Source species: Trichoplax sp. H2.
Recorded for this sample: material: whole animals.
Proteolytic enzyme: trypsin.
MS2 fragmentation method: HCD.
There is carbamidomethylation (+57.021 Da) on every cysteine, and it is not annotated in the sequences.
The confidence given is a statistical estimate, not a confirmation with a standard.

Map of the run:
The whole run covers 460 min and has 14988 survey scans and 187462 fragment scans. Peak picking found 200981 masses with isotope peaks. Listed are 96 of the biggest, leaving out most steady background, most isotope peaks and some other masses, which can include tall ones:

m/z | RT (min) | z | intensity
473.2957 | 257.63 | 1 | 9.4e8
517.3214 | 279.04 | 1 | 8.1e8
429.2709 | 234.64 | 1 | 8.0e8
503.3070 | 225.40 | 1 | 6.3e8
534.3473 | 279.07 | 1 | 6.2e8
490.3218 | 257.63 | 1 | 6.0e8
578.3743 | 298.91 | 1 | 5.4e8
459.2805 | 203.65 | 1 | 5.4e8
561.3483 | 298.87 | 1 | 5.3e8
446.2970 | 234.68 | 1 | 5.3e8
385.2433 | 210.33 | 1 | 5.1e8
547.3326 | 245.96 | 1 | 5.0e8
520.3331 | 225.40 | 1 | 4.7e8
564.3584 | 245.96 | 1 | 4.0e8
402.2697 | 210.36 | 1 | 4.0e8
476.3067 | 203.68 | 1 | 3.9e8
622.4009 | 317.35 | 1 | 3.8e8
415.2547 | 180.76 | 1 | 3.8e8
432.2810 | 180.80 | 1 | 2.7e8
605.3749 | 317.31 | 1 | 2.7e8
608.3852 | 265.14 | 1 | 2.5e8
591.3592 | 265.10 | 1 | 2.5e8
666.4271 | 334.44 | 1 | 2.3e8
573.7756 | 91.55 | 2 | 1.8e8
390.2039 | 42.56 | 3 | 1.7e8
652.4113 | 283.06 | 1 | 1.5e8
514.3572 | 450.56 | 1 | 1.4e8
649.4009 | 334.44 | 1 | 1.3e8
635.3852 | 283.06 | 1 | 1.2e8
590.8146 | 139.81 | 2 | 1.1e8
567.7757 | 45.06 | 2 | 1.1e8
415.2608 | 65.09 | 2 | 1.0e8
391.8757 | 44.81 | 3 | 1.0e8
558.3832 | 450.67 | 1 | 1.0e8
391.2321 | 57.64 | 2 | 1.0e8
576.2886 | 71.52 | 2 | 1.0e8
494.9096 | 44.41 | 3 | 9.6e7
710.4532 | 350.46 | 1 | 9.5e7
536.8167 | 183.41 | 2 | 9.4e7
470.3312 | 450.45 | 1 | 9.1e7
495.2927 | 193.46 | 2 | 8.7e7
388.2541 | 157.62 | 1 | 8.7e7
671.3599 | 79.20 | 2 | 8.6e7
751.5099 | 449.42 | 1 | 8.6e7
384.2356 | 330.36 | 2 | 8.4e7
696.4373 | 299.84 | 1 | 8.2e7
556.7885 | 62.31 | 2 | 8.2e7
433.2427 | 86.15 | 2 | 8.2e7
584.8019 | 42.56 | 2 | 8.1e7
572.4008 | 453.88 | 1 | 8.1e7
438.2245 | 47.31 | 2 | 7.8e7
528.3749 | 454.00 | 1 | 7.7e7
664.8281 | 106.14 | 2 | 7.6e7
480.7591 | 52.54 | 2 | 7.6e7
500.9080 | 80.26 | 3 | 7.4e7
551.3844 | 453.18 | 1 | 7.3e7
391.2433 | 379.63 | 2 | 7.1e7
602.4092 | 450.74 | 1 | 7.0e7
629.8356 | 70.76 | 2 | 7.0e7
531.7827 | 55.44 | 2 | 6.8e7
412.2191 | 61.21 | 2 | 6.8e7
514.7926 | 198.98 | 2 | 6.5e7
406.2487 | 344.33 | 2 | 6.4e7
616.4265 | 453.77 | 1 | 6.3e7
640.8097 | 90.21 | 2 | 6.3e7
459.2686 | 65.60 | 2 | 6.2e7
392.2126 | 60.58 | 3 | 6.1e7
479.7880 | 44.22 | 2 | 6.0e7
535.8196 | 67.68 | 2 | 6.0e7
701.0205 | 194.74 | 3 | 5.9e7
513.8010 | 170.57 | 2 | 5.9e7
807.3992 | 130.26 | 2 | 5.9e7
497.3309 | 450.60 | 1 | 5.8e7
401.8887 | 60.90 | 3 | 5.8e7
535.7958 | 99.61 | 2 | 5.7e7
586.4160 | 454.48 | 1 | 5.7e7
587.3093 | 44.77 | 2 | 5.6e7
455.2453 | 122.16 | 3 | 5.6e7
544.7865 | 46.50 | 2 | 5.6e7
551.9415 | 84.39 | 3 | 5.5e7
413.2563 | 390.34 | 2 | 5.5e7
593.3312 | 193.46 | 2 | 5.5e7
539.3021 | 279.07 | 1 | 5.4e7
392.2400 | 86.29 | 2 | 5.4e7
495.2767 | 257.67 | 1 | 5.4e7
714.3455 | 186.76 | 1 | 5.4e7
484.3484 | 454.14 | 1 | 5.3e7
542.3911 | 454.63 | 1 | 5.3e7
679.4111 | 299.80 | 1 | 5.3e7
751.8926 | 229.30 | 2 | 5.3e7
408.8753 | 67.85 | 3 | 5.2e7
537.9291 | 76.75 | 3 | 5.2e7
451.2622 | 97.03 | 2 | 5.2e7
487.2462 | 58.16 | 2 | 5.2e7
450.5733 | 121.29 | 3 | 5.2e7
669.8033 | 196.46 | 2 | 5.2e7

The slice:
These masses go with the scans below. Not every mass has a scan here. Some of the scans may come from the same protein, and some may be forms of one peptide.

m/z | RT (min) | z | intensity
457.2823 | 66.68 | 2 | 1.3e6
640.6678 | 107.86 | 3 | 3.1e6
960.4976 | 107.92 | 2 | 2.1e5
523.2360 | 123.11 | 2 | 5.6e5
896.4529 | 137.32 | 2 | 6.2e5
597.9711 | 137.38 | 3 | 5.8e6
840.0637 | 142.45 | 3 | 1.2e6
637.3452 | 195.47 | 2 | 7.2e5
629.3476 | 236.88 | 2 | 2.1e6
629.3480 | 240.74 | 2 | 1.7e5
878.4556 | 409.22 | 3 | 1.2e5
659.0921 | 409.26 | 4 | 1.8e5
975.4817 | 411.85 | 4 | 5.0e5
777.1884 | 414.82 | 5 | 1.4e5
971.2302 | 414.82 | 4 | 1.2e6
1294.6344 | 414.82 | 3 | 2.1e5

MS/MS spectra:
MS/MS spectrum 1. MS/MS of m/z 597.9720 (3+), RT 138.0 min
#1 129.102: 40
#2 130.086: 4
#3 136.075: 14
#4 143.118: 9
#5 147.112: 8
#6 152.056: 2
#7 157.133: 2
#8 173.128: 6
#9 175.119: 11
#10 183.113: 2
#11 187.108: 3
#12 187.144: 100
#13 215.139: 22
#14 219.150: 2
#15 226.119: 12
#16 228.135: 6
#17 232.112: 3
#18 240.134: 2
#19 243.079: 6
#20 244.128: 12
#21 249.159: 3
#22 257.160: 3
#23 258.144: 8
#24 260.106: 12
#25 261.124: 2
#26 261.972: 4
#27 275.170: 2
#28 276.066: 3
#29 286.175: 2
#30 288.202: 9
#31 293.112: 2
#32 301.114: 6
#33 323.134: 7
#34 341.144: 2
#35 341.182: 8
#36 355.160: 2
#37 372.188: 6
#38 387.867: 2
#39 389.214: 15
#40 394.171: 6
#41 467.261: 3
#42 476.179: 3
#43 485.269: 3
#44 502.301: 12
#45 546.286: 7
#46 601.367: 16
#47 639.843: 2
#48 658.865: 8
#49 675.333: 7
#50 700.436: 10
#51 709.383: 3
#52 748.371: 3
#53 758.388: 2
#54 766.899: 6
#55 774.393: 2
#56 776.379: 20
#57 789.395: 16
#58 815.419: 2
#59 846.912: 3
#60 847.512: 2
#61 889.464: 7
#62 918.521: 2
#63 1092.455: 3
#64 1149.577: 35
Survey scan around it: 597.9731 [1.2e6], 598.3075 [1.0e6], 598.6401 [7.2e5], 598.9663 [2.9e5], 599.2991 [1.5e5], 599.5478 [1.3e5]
Assignments:
- y1 +K, 147.11
- y2 +Q, 275.17
- y3 +N, 389.21
- y4 +I, 502.30
- y5 +V, 601.37
- y6 +V, 700.44
- y7 +F, 847.51
- y11 2+, 658.87
- y12 2+ +T, 709.38
- y13 2+ +D, 766.90
- y14 2+ +C, 846.91
- b2 +VC, 260.11
- b4 +DT, 476.18
- b9, 1092.46
- y1-H2O, 129.10
- y1-NH3, 130.09
- y2-H2O, 257.16
- y2-NH3, 258.14
- y3-NH3, 372.19
- y4-NH3, 485.27
- y13-NH3 2+, 758.39
- a2, 232.11
- int PDK, 341.18
Best match: VCDTPDKEFVVINQK (confidence 0.99)

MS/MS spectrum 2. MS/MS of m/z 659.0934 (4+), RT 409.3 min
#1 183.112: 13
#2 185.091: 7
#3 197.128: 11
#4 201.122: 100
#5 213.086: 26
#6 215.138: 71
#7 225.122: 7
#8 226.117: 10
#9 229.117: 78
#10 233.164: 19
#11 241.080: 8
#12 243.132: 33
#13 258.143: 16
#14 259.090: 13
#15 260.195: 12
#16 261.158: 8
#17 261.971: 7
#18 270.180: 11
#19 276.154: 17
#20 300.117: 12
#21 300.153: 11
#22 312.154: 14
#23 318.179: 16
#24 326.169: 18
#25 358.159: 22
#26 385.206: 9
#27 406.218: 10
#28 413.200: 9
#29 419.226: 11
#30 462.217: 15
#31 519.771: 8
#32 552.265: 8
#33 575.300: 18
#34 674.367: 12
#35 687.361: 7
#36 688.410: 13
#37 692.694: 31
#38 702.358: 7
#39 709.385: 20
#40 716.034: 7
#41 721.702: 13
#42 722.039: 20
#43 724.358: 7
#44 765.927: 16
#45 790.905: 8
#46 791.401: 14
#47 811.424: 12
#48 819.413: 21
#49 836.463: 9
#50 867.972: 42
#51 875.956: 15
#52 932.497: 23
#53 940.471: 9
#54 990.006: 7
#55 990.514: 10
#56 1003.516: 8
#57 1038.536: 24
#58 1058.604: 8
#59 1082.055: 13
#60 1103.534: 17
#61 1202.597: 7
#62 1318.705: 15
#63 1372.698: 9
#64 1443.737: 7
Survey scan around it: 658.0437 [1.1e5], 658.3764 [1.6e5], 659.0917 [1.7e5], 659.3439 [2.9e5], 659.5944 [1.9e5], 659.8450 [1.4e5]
Assignments:
- y2 +EK, 276.15
- y4 +GE, 462.22
- y5 +L, 575.30
- y6 +V, 674.37
- y7 +H, 811.42
- y7 2+, 406.22
- y8 +E, 940.47
- y9 +Y, 1103.53
- y9 2+, 552.27
- y10 +V, 1202.60
- y12 +GL, 1372.70
- y13 +A, 1443.74
- y14 2+ +H, 790.91
- y15 2+ +G, 819.41
- y16 2+ +L, 875.96
- y17 2+ +I, 932.50
- y18 2+ +D, 990.01
- y19 2+ +P, 1038.54
- y19 3+, 692.69
- y20 2+ +S, 1082.06
- y20 3+, 721.70
- b2 +VE, 229.12
- b3 +E, 358.16
- y2-H2O, 258.14
- a2, 201.12
- int SP, 185.09
- int PD, 213.09
- int EL-CO, 215.14
- int EL-H2O, 225.12
- int EE-H2O, 241.08
- int EL, 243.13
- int EE, 259.09
- int GLV, 270.18
- int SPD, 300.12
- int LGE, 300.15
- int PDI, 326.17
- int LSPD, 413.20
- y20 3+ 13C, 722.04
- y14 2+ 13C, 791.40
- y18 2+ 13C, 990.51
Best match: VEELSPDILGHAGLVYEHVLGEEK (confidence 0.99)

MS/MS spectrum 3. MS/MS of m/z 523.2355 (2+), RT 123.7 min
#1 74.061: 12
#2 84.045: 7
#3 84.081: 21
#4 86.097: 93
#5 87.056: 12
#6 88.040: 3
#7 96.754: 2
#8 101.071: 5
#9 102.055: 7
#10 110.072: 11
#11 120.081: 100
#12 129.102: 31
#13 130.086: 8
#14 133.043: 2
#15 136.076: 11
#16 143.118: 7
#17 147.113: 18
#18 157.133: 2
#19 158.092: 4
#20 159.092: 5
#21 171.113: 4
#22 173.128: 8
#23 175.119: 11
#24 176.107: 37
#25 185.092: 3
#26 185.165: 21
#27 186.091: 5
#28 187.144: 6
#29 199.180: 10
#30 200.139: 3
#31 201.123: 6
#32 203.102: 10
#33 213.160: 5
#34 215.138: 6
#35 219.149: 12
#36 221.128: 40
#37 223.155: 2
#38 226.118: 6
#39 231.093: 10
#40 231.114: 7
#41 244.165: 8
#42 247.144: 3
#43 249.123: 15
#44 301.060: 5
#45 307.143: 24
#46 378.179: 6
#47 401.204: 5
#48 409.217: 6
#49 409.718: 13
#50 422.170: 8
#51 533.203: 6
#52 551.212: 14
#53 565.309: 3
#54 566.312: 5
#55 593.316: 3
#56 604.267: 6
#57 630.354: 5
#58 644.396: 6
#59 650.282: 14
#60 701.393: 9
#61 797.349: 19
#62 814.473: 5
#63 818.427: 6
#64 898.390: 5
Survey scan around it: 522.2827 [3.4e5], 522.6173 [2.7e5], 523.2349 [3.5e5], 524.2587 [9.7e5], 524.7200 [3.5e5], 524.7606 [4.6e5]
Assignments:
- y1 +K, 147.11
- y2 +C, 307.14
- y3 +D, 422.17
- y4 +E, 551.21
- y5 +V, 650.28
- y6 +F, 797.35
- y7 +T, 898.39
- b2 +FT, 249.12
- y1-H2O, 129.10
- y1-NH3, 130.09
- y4-H2O, 533.20
- b2-H2O, 231.11
- b3-H2O, 378.18
- a2, 221.13
- imm(T), 74.06
- imm(E-H2O), 84.05
- imm(K-NH3), 84.08
- imm(D), 88.04
- imm(E), 102.06
- imm(F), 120.08
- imm(C(cam)), 133.04
Best match: FTFVEDCK (confidence 0.99)

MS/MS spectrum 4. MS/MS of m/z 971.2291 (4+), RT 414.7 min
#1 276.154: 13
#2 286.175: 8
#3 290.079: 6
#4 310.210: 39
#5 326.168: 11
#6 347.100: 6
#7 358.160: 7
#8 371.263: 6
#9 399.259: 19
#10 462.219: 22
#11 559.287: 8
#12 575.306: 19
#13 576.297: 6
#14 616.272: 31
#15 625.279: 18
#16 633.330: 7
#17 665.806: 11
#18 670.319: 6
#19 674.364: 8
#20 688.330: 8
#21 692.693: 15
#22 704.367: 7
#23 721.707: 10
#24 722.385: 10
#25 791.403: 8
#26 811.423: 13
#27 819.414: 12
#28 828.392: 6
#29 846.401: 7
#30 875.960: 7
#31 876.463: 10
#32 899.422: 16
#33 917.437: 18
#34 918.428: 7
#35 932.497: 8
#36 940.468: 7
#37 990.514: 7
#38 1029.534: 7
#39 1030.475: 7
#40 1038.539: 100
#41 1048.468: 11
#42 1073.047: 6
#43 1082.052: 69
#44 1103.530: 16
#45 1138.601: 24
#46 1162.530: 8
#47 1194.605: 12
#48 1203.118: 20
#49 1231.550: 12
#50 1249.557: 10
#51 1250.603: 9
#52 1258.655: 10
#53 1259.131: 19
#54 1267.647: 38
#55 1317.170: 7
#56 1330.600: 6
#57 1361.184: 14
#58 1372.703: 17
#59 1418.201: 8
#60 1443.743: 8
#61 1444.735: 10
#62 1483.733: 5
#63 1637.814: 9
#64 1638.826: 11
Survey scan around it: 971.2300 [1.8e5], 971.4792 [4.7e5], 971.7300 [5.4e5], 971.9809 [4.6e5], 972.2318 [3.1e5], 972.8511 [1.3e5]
Against scan 2, the neutral mass is about 1248.54 Da heavier. Shared peaks include scan 2's y13, y15 2+, y16 2+, y17 2+, y19 2+, y19 3+, y20 2+ and y20 3+.
Assignments:
- y2 +EK, 276.15
- y4 +GE, 462.22
- y5 +L, 575.31
- y6 +V, 674.36
- y7 +H, 811.42
- y8 +E, 940.47
- y9 +Y, 1103.53
- y12 +GLV, 1372.70
- y13 +A, 1443.74
- y13 2+, 722.39
- y15 +GH, 1637.81
- y15 2+, 819.41
- y16 2+ +L, 875.96
- y17 2+ +I, 932.50
- y19 2+ +PD, 1038.54
- y19 3+, 692.69
- y20 2+ +S, 1082.05
- y20 3+, 721.71
- y21 2+ +L, 1138.60
- y22 2+ +E, 1203.12
- y23 2+ +E, 1267.65
- y24 2+ +V, 1317.17
- b4, 399.26
- b5 +C, 559.29
- b6 +E, 688.33
- b8 +GT, 846.40
- b9 +A, 917.44
- b10 +M, 1048.47
- b11 +N, 1162.53
- b12 +S, 1249.56
- y19-H2O 2+, 1029.53
- y20-H2O 2+, 1073.05
- y22-NH3 2+, 1194.61
- y23-NH3 2+, 1259.13
- b3-H2O, 310.21
- b6-H2O, 670.32
- b8-H2O, 828.39
- b9-H2O, 899.42
- b10-H2O, 1030.48
- b12-H2O, 1231.55
- b13-H2O, 1330.60
- a4, 371.26
- int TLA, 286.18
- int CE, 290.08
- int PDI, 326.17
- int CEG, 347.10
- int VEE, 358.16
- int PDILGH, 633.33
- y16 2+ 13C, 876.46
- y13 13C, 1444.74
- y15 13C, 1638.83
Best match: LTLACEGTAMNSVEELSPDILGHAGLVYEHVLGEEK (confidence 0.99)

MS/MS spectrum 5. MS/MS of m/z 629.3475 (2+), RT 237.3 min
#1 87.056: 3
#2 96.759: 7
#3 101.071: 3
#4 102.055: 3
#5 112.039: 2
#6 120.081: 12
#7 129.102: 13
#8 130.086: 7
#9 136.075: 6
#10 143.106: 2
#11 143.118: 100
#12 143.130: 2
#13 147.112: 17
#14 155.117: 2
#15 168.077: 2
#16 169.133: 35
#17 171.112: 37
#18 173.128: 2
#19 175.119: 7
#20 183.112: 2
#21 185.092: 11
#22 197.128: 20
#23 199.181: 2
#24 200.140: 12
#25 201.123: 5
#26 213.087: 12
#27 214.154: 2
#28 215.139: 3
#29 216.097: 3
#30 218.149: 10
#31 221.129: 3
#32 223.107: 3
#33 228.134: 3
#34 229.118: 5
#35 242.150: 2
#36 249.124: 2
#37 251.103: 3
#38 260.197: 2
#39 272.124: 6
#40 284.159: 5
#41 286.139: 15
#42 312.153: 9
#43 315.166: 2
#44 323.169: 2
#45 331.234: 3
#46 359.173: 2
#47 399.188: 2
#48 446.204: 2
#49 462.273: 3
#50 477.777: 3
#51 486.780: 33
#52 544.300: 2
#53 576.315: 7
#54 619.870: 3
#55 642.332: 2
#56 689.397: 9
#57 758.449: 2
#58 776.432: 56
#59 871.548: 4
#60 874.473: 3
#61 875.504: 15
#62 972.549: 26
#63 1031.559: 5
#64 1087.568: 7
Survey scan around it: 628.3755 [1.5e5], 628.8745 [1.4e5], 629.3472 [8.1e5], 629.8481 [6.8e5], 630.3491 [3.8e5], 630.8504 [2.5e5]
Assignments:
- y1 +K, 147.11
- y2 +A, 218.15
- y3 +L, 331.23
- y4 +M, 462.27
- y5 +N, 576.32
- y6 +L, 689.40
- y7 +S, 776.43
- y8 +V, 875.50
- y9 +P, 972.55
- y9 2+, 486.78
- b2 +GI, 171.11
- b3 +D, 286.14
- y1-H2O, 129.10
- y1-NH3, 130.09
- y2-H2O, 200.14
- y2-NH3, 201.12
- y9-H2O 2+, 477.78
- a2, 143.12
- int PV-CO, 169.13
- int DP-CO, 185.09
- int PV, 197.13
- int DP, 213.09
- int LN, 228.13
- int ID, 229.12
- int PVS, 284.16
- int DPV, 312.15
- int SLN, 315.17
- int LNM, 359.17
- int DPVS, 399.19
- int SLNM, 446.20
- imm(N), 87.06
Best match: GIDPVSLNMLAK (confidence 0.99)

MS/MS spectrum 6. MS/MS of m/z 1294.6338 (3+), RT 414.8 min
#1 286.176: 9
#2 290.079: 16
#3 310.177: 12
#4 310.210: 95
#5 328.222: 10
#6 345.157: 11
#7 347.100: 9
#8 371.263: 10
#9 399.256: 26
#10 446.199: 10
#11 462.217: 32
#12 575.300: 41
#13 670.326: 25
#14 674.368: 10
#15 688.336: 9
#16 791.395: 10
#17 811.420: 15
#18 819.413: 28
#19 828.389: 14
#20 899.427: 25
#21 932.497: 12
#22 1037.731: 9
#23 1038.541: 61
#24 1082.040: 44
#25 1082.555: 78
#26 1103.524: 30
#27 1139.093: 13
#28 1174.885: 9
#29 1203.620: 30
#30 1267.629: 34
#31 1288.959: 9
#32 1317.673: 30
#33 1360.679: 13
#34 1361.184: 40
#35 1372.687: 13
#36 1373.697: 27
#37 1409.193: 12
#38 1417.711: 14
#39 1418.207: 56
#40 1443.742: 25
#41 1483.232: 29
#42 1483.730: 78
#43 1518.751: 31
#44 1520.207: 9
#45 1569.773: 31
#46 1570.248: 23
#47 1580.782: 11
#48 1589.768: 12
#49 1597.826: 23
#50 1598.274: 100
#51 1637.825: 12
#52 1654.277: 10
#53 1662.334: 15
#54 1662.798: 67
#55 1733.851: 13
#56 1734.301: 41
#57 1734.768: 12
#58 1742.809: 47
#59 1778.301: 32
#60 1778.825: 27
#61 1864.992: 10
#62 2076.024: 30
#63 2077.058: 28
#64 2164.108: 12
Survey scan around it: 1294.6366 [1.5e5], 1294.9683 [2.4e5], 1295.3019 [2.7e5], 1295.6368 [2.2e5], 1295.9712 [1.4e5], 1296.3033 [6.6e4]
The same neutral mass as scan 4, at another charge and at about the same time. Recurring here: scan 4's y12, y13, y15, y15 2+, y17 2+, y19 2+, y20 2+ and y23 2+.
Assignments:
- y4, 462.22
- y5 +L, 575.30
- y6 +V, 674.37
- y7 +H, 811.42
- y9 +YE, 1103.52
- y12 +GLV, 1372.69
- y13 +A, 1443.74
- y14 +H, 1580.78
- y15 +G, 1637.83
- y15 2+, 819.41
- y17 2+ +IL, 932.50
- y19 +PD, 2076.02
- y19 2+, 1038.54
- y20 2+ +S, 1082.04
- y23 2+ +EEL, 1267.63
- y25 2+ +SV, 1360.68
- y26 2+ +N, 1417.71
- y27 2+ +M, 1483.23
- y28 2+ +A, 1518.75
- y31 2+ +EGT, 1662.33
- b3 +LTL, 328.22
- b4 +A, 399.26
- b6 +CE, 688.34
- b31 2+, 1654.28
- y16-NH3, 1733.85
- y26-NH3 2+, 1409.19
- b3-H2O, 310.21
- b6-H2O, 670.33
- b8-H2O, 828.39
- b9-H2O, 899.43
- a4, 371.26
- p-NH3 3+, 1288.96
- int TLA, 286.18
- int CE, 290.08
- int LAC, 345.16
- int CEG, 347.10
- y25 2+ 13C, 1361.18
- y27 2+ 13C, 1483.73
Best match: LTLACEGTAMNSVEELSPDILGHAGLVYEHVLGEEK (confidence 0.99)

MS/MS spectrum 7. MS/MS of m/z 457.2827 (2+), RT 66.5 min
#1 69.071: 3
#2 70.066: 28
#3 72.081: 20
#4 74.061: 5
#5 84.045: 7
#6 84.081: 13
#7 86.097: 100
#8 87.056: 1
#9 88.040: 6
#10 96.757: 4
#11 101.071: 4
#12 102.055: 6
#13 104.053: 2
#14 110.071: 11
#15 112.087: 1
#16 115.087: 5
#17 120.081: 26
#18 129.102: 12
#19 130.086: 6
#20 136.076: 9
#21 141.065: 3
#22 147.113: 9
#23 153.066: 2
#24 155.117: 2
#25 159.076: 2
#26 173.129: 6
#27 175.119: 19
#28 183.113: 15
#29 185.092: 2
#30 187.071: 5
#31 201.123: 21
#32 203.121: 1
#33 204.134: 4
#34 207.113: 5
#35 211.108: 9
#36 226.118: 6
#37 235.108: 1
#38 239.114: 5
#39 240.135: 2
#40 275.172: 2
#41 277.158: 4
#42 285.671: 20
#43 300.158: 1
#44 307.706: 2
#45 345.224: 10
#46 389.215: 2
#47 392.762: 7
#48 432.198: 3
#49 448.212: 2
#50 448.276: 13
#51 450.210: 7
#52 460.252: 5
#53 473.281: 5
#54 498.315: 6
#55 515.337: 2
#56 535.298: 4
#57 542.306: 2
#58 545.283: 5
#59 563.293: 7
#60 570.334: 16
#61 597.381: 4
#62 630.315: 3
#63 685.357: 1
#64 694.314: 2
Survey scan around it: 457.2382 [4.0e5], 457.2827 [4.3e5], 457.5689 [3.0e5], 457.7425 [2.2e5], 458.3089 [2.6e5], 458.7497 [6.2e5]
Assignments:
- y1 +R, 175.12
- y4 +ALR, 515.34
- y5 2+ +V, 307.71
- y7 2+ +GI, 392.76
- b2 +EG, 187.07
- b3 +I, 300.16
- y4-NH3, 498.32
- y5-NH3, 597.38
- a1, 102.06
- a2, 159.08
- p-H2O 2+, 448.28
- imm(V), 72.08
- imm(E-H2O), 84.05
- imm(L/I), 86.10
- imm(R-NH3), 112.09
Best match: EGIVALRR (confidence 0.55); none of these (confidence 0.45)
Looks chimeric with: HTGPGILSM[+15.9949]ANAGK (3+, m/z 457.23): y1 147.11, y2 204.13, b2 239.11, y3 275.17, y4 389.22, b5 450.21, y5 460.25, b6 563.29, y7 694.31

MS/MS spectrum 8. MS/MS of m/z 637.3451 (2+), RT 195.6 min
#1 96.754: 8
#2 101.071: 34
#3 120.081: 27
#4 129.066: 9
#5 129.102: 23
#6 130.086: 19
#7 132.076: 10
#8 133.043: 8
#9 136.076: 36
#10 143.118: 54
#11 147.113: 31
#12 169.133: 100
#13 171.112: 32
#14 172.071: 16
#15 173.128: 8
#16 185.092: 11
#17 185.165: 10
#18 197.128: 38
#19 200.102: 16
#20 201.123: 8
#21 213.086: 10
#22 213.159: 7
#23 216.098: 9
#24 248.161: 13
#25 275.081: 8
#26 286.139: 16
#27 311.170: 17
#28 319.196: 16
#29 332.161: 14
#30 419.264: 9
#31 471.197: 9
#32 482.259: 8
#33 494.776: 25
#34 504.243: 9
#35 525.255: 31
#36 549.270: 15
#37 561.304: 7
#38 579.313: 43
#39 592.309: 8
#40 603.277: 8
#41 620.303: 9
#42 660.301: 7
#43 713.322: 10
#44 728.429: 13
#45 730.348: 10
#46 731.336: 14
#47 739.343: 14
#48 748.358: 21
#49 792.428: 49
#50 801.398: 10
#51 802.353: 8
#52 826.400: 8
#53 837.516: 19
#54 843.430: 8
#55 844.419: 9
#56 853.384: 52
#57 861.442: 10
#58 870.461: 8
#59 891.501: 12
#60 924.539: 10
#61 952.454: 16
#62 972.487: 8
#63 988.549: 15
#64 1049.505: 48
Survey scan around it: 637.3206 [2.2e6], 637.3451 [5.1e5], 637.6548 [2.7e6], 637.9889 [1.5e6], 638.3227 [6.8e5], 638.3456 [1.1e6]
Relative to scan 5, this peptide measures about 16.00 Da heavier. The peaks in common include that scan's b2, b3 and y1. Moved by the same mass, divided by the ion's charge: that scan's y5 to 592.31, y7 to 792.43, y8 to 891.50, y9 to 988.55, y9 2+ to 494.78.
Assignments:
- y1 +K, 147.11
- y5, 592.31
- y7 +SL, 792.43
- y8 +V, 891.50
- y9 +P, 988.55
- y9 2+, 494.78
- b2 +GI, 171.11
- b3 +D, 286.14
- b5 +PV, 482.26
- y1-H2O, 129.10
- y1-NH3, 130.09
- y2-NH3, 201.12
- y7-CH4SO, 728.43
- a2, 143.12
- int M[+15.9949]LA, 332.16
Best match: GIDPVSLNM[+15.9949]LAK (confidence 0.99)
Looks chimeric with: LGTNYAQLPVNCPYATK (3+, m/z 637.32): y2 248.16, y3 319.20, y5 579.31, b6 620.30, y6 739.34, b7 748.36, y7 853.38, b8 861.44, y8 952.45, y9 1049.51

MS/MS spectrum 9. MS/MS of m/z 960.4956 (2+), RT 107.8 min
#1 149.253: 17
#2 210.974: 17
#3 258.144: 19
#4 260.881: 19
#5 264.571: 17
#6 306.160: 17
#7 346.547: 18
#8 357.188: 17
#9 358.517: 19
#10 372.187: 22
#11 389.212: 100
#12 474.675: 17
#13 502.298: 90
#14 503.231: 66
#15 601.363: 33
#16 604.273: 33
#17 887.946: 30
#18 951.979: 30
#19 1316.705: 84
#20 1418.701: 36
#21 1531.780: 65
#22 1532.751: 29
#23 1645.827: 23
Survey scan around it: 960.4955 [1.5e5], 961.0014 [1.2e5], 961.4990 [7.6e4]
Compared with scan 1, this peptide measures about 128.08 Da heavier. Shared peaks include that scan's y3, y4 and y5. Moved by the same mass: scan 1's b4 to 604.27 (b5 here).
Assignments:
- y3 +NQK, 389.21
- y4 +I, 502.30
- y5 +V, 601.36
- y11, 1316.71
- b4, 503.23
- b5 +T, 604.27
- b12, 1418.70
- b13 +I, 1531.78
- b14 +N, 1645.83
- y2-NH3, 258.14
- y3-NH3, 372.19
- y15-NH3 2+, 887.95
- p-NH3 2+, 951.98
Best match: KVCDTPDKEFVVINQK (confidence 0.90)

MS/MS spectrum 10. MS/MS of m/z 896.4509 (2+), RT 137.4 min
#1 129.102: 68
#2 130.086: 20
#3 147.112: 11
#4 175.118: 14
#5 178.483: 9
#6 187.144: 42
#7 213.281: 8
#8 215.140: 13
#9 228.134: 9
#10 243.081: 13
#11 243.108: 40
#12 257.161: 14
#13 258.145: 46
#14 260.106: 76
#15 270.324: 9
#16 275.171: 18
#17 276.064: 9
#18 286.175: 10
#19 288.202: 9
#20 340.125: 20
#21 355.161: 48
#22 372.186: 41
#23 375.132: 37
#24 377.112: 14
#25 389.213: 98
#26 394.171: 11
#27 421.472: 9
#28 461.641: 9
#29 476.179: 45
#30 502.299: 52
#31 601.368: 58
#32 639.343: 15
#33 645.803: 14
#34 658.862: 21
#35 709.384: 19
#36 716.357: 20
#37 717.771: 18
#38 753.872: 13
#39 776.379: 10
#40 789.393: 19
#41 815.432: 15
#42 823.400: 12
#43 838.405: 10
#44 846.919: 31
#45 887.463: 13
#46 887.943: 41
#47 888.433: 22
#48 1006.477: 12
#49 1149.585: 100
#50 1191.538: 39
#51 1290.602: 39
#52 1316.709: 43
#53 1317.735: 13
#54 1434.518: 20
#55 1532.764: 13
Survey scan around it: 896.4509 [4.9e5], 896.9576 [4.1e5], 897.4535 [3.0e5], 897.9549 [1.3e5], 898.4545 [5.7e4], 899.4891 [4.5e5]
The same neutral mass as scan 1, in a different charge state. The peaks in common include that scan's y1, y2, y3, y4, y5, y11 2+, y12 2+ and y14 2+.
Assignments:
- y1 +K, 147.11
- y2 +Q, 275.17
- y3 +N, 389.21
- y4 +I, 502.30
- y5 +V, 601.37
- y11, 1316.71
- y11 2+, 658.86
- y12 2+ +T, 709.38
- y14 2+ +CD, 846.92
- b2 +VC, 260.11
- b3 +D, 375.13
- b4 +T, 476.18
- b10, 1191.54
- b11 +V, 1290.60
- b11 2+, 645.80
- b14 2+ +INQ, 823.40
- y1-H2O, 129.10
- y1-NH3, 130.09
- y2-H2O, 257.16
- y2-NH3, 258.15
- y3-NH3, 372.19
- y14-NH3 2+, 838.41
- p-NH3 2+, 887.94
- int IN, 228.13
- int NQ, 243.11
- int CD, 276.06
- int CDT, 377.11
- int PDKEFV, 716.36
Best match: VCDTPDKEFVVINQK (confidence 0.99)

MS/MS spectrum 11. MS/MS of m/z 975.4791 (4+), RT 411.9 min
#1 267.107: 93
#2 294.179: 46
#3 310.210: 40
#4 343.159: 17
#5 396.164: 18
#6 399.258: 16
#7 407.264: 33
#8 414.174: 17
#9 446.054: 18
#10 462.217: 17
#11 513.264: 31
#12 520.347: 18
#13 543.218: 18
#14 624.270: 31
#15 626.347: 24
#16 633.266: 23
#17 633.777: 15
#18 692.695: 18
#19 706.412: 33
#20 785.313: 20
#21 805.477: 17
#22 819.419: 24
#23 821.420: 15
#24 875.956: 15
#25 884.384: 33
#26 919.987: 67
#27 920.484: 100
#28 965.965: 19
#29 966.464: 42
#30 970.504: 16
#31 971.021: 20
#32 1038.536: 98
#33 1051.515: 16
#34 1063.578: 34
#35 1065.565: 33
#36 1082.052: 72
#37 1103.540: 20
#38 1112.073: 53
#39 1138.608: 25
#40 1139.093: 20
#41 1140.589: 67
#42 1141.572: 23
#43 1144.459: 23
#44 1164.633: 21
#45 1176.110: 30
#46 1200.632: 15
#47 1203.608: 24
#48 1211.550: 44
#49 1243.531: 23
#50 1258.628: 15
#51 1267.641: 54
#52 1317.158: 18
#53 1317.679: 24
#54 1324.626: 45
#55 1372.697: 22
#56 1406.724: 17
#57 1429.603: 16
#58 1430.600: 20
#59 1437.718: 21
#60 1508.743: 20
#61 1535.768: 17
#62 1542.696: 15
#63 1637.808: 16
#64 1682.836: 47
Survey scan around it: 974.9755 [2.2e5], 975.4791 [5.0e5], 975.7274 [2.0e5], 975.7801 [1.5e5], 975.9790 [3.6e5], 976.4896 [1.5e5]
Assignments:
- y4, 462.22
- y9, 1103.54
- y12 +GLV, 1372.70
- y15 +GHA, 1637.81
- y15 2+, 819.42
- y16 2+ +L, 875.96
- y19 2+ +PDI, 1038.54
- y19 3+, 692.70
- y20 2+ +S, 1082.05
- y21 2+ +L, 1138.61
- y23 2+ +EE, 1267.64
- y24 2+ +V, 1317.16
- b4, 399.26
- y23-H2O 2+, 1258.63
- b3-H2O, 310.21
Best match: LTLACEGTAM[+15.9949]NSVEELSPDILGHAGLVYEHVLGEEK as its M+1 isotope (confidence 0.90)

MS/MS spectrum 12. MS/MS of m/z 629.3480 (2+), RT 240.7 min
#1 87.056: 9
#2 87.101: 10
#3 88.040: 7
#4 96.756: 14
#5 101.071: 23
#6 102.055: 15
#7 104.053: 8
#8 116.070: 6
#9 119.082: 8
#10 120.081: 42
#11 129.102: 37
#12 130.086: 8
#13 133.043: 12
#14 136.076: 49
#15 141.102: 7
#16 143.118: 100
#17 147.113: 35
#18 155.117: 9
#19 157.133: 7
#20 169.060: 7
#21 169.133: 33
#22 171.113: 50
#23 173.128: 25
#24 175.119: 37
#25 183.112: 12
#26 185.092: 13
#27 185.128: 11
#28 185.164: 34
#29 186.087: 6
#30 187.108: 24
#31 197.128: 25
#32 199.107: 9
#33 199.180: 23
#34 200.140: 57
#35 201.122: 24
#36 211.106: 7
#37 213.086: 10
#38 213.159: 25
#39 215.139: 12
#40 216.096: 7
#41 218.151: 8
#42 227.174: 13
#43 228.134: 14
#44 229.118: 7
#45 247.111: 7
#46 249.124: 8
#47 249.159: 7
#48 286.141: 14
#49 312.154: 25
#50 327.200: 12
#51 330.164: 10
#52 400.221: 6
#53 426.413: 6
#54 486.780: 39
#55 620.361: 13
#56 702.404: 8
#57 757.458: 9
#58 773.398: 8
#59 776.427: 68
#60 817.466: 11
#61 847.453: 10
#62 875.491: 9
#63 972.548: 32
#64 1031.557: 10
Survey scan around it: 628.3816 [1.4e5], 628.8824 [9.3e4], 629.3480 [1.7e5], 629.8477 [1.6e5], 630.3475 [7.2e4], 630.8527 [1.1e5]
The same precursor as scan 5, but 3 min later. Shared peaks include scan 5's b2, b3, y1, y2, y7, y8, y9 and y9 2+.
Assignments:
- y1 +K, 147.11
- y2 +A, 218.15
- y7, 776.43
- y8 +V, 875.49
- y9 +P, 972.55
- y9 2+, 486.78
- b2 +GI, 171.11
- b3 +D, 286.14
- y1-H2O, 129.10
- y1-NH3, 130.09
- y2-H2O, 200.14
- y2-NH3, 201.12
- a2, 143.12
- int DPV, 312.15
- imm(N), 87.06
- imm(D), 88.04
- imm(M), 104.05
Best match: GIDPVSLNMLAK (confidence 0.99)

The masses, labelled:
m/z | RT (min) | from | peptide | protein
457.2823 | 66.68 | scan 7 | EGIVALRR (uncertain) | T-complex protein 1 subunit zeta (B3SAN6), if the peptide is right
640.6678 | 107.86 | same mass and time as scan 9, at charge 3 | KVCDTPDKEFVVINQK | T-complex protein 1 subunit zeta (B3SAN6)
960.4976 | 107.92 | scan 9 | KVCDTPDKEFVVINQK | T-complex protein 1 subunit zeta (B3SAN6)
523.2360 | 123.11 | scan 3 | FTFVEDCK | T-complex protein 1 subunit zeta (B3SAN6)
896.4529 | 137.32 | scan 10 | VCDTPDKEFVVINQK | T-complex protein 1 subunit zeta (B3SAN6)
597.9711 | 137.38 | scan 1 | VCDTPDKEFVVINQK | T-complex protein 1 subunit zeta (B3SAN6)
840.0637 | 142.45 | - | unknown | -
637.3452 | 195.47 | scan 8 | GIDPVSLNM[+15.9949]LAK | T-complex protein 1 subunit zeta (B3SAN6)
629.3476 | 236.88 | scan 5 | GIDPVSLNMLAK | T-complex protein 1 subunit zeta (B3SAN6)
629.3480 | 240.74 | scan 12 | GIDPVSLNMLAK | T-complex protein 1 subunit zeta (B3SAN6)
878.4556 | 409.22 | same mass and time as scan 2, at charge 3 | VEELSPDILGHAGLVYEHVLGEEK | T-complex protein 1 subunit zeta (B3SAN6)
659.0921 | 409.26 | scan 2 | VEELSPDILGHAGLVYEHVLGEEK | T-complex protein 1 subunit zeta (B3SAN6)
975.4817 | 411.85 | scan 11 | LTLACEGTAM[+15.9949]NSVEELSPDILGHAGLVYEHVLGEEK as its M+1 isotope | T-complex protein 1 subunit zeta (B3SAN6)
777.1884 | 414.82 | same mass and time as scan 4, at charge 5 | LTLACEGTAMNSVEELSPDILGHAGLVYEHVLGEEK | T-complex protein 1 subunit zeta (B3SAN6)
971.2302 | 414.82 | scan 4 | LTLACEGTAMNSVEELSPDILGHAGLVYEHVLGEEK | T-complex protein 1 subunit zeta (B3SAN6)
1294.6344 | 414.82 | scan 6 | LTLACEGTAMNSVEELSPDILGHAGLVYEHVLGEEK | T-complex protein 1 subunit zeta (B3SAN6)

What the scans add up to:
- Scans 1, 2, 3, 4, 5, 6, 8, 9, 10, 11 and 12: 6 peptides of T-complex protein 1 subunit zeta (TRIADDRAFT_38421, B3SAN6, Trichoplax adhaerens). These scans cover residues 280-307 and 324-367 of its 531 residues. Scan 7 may belong here too.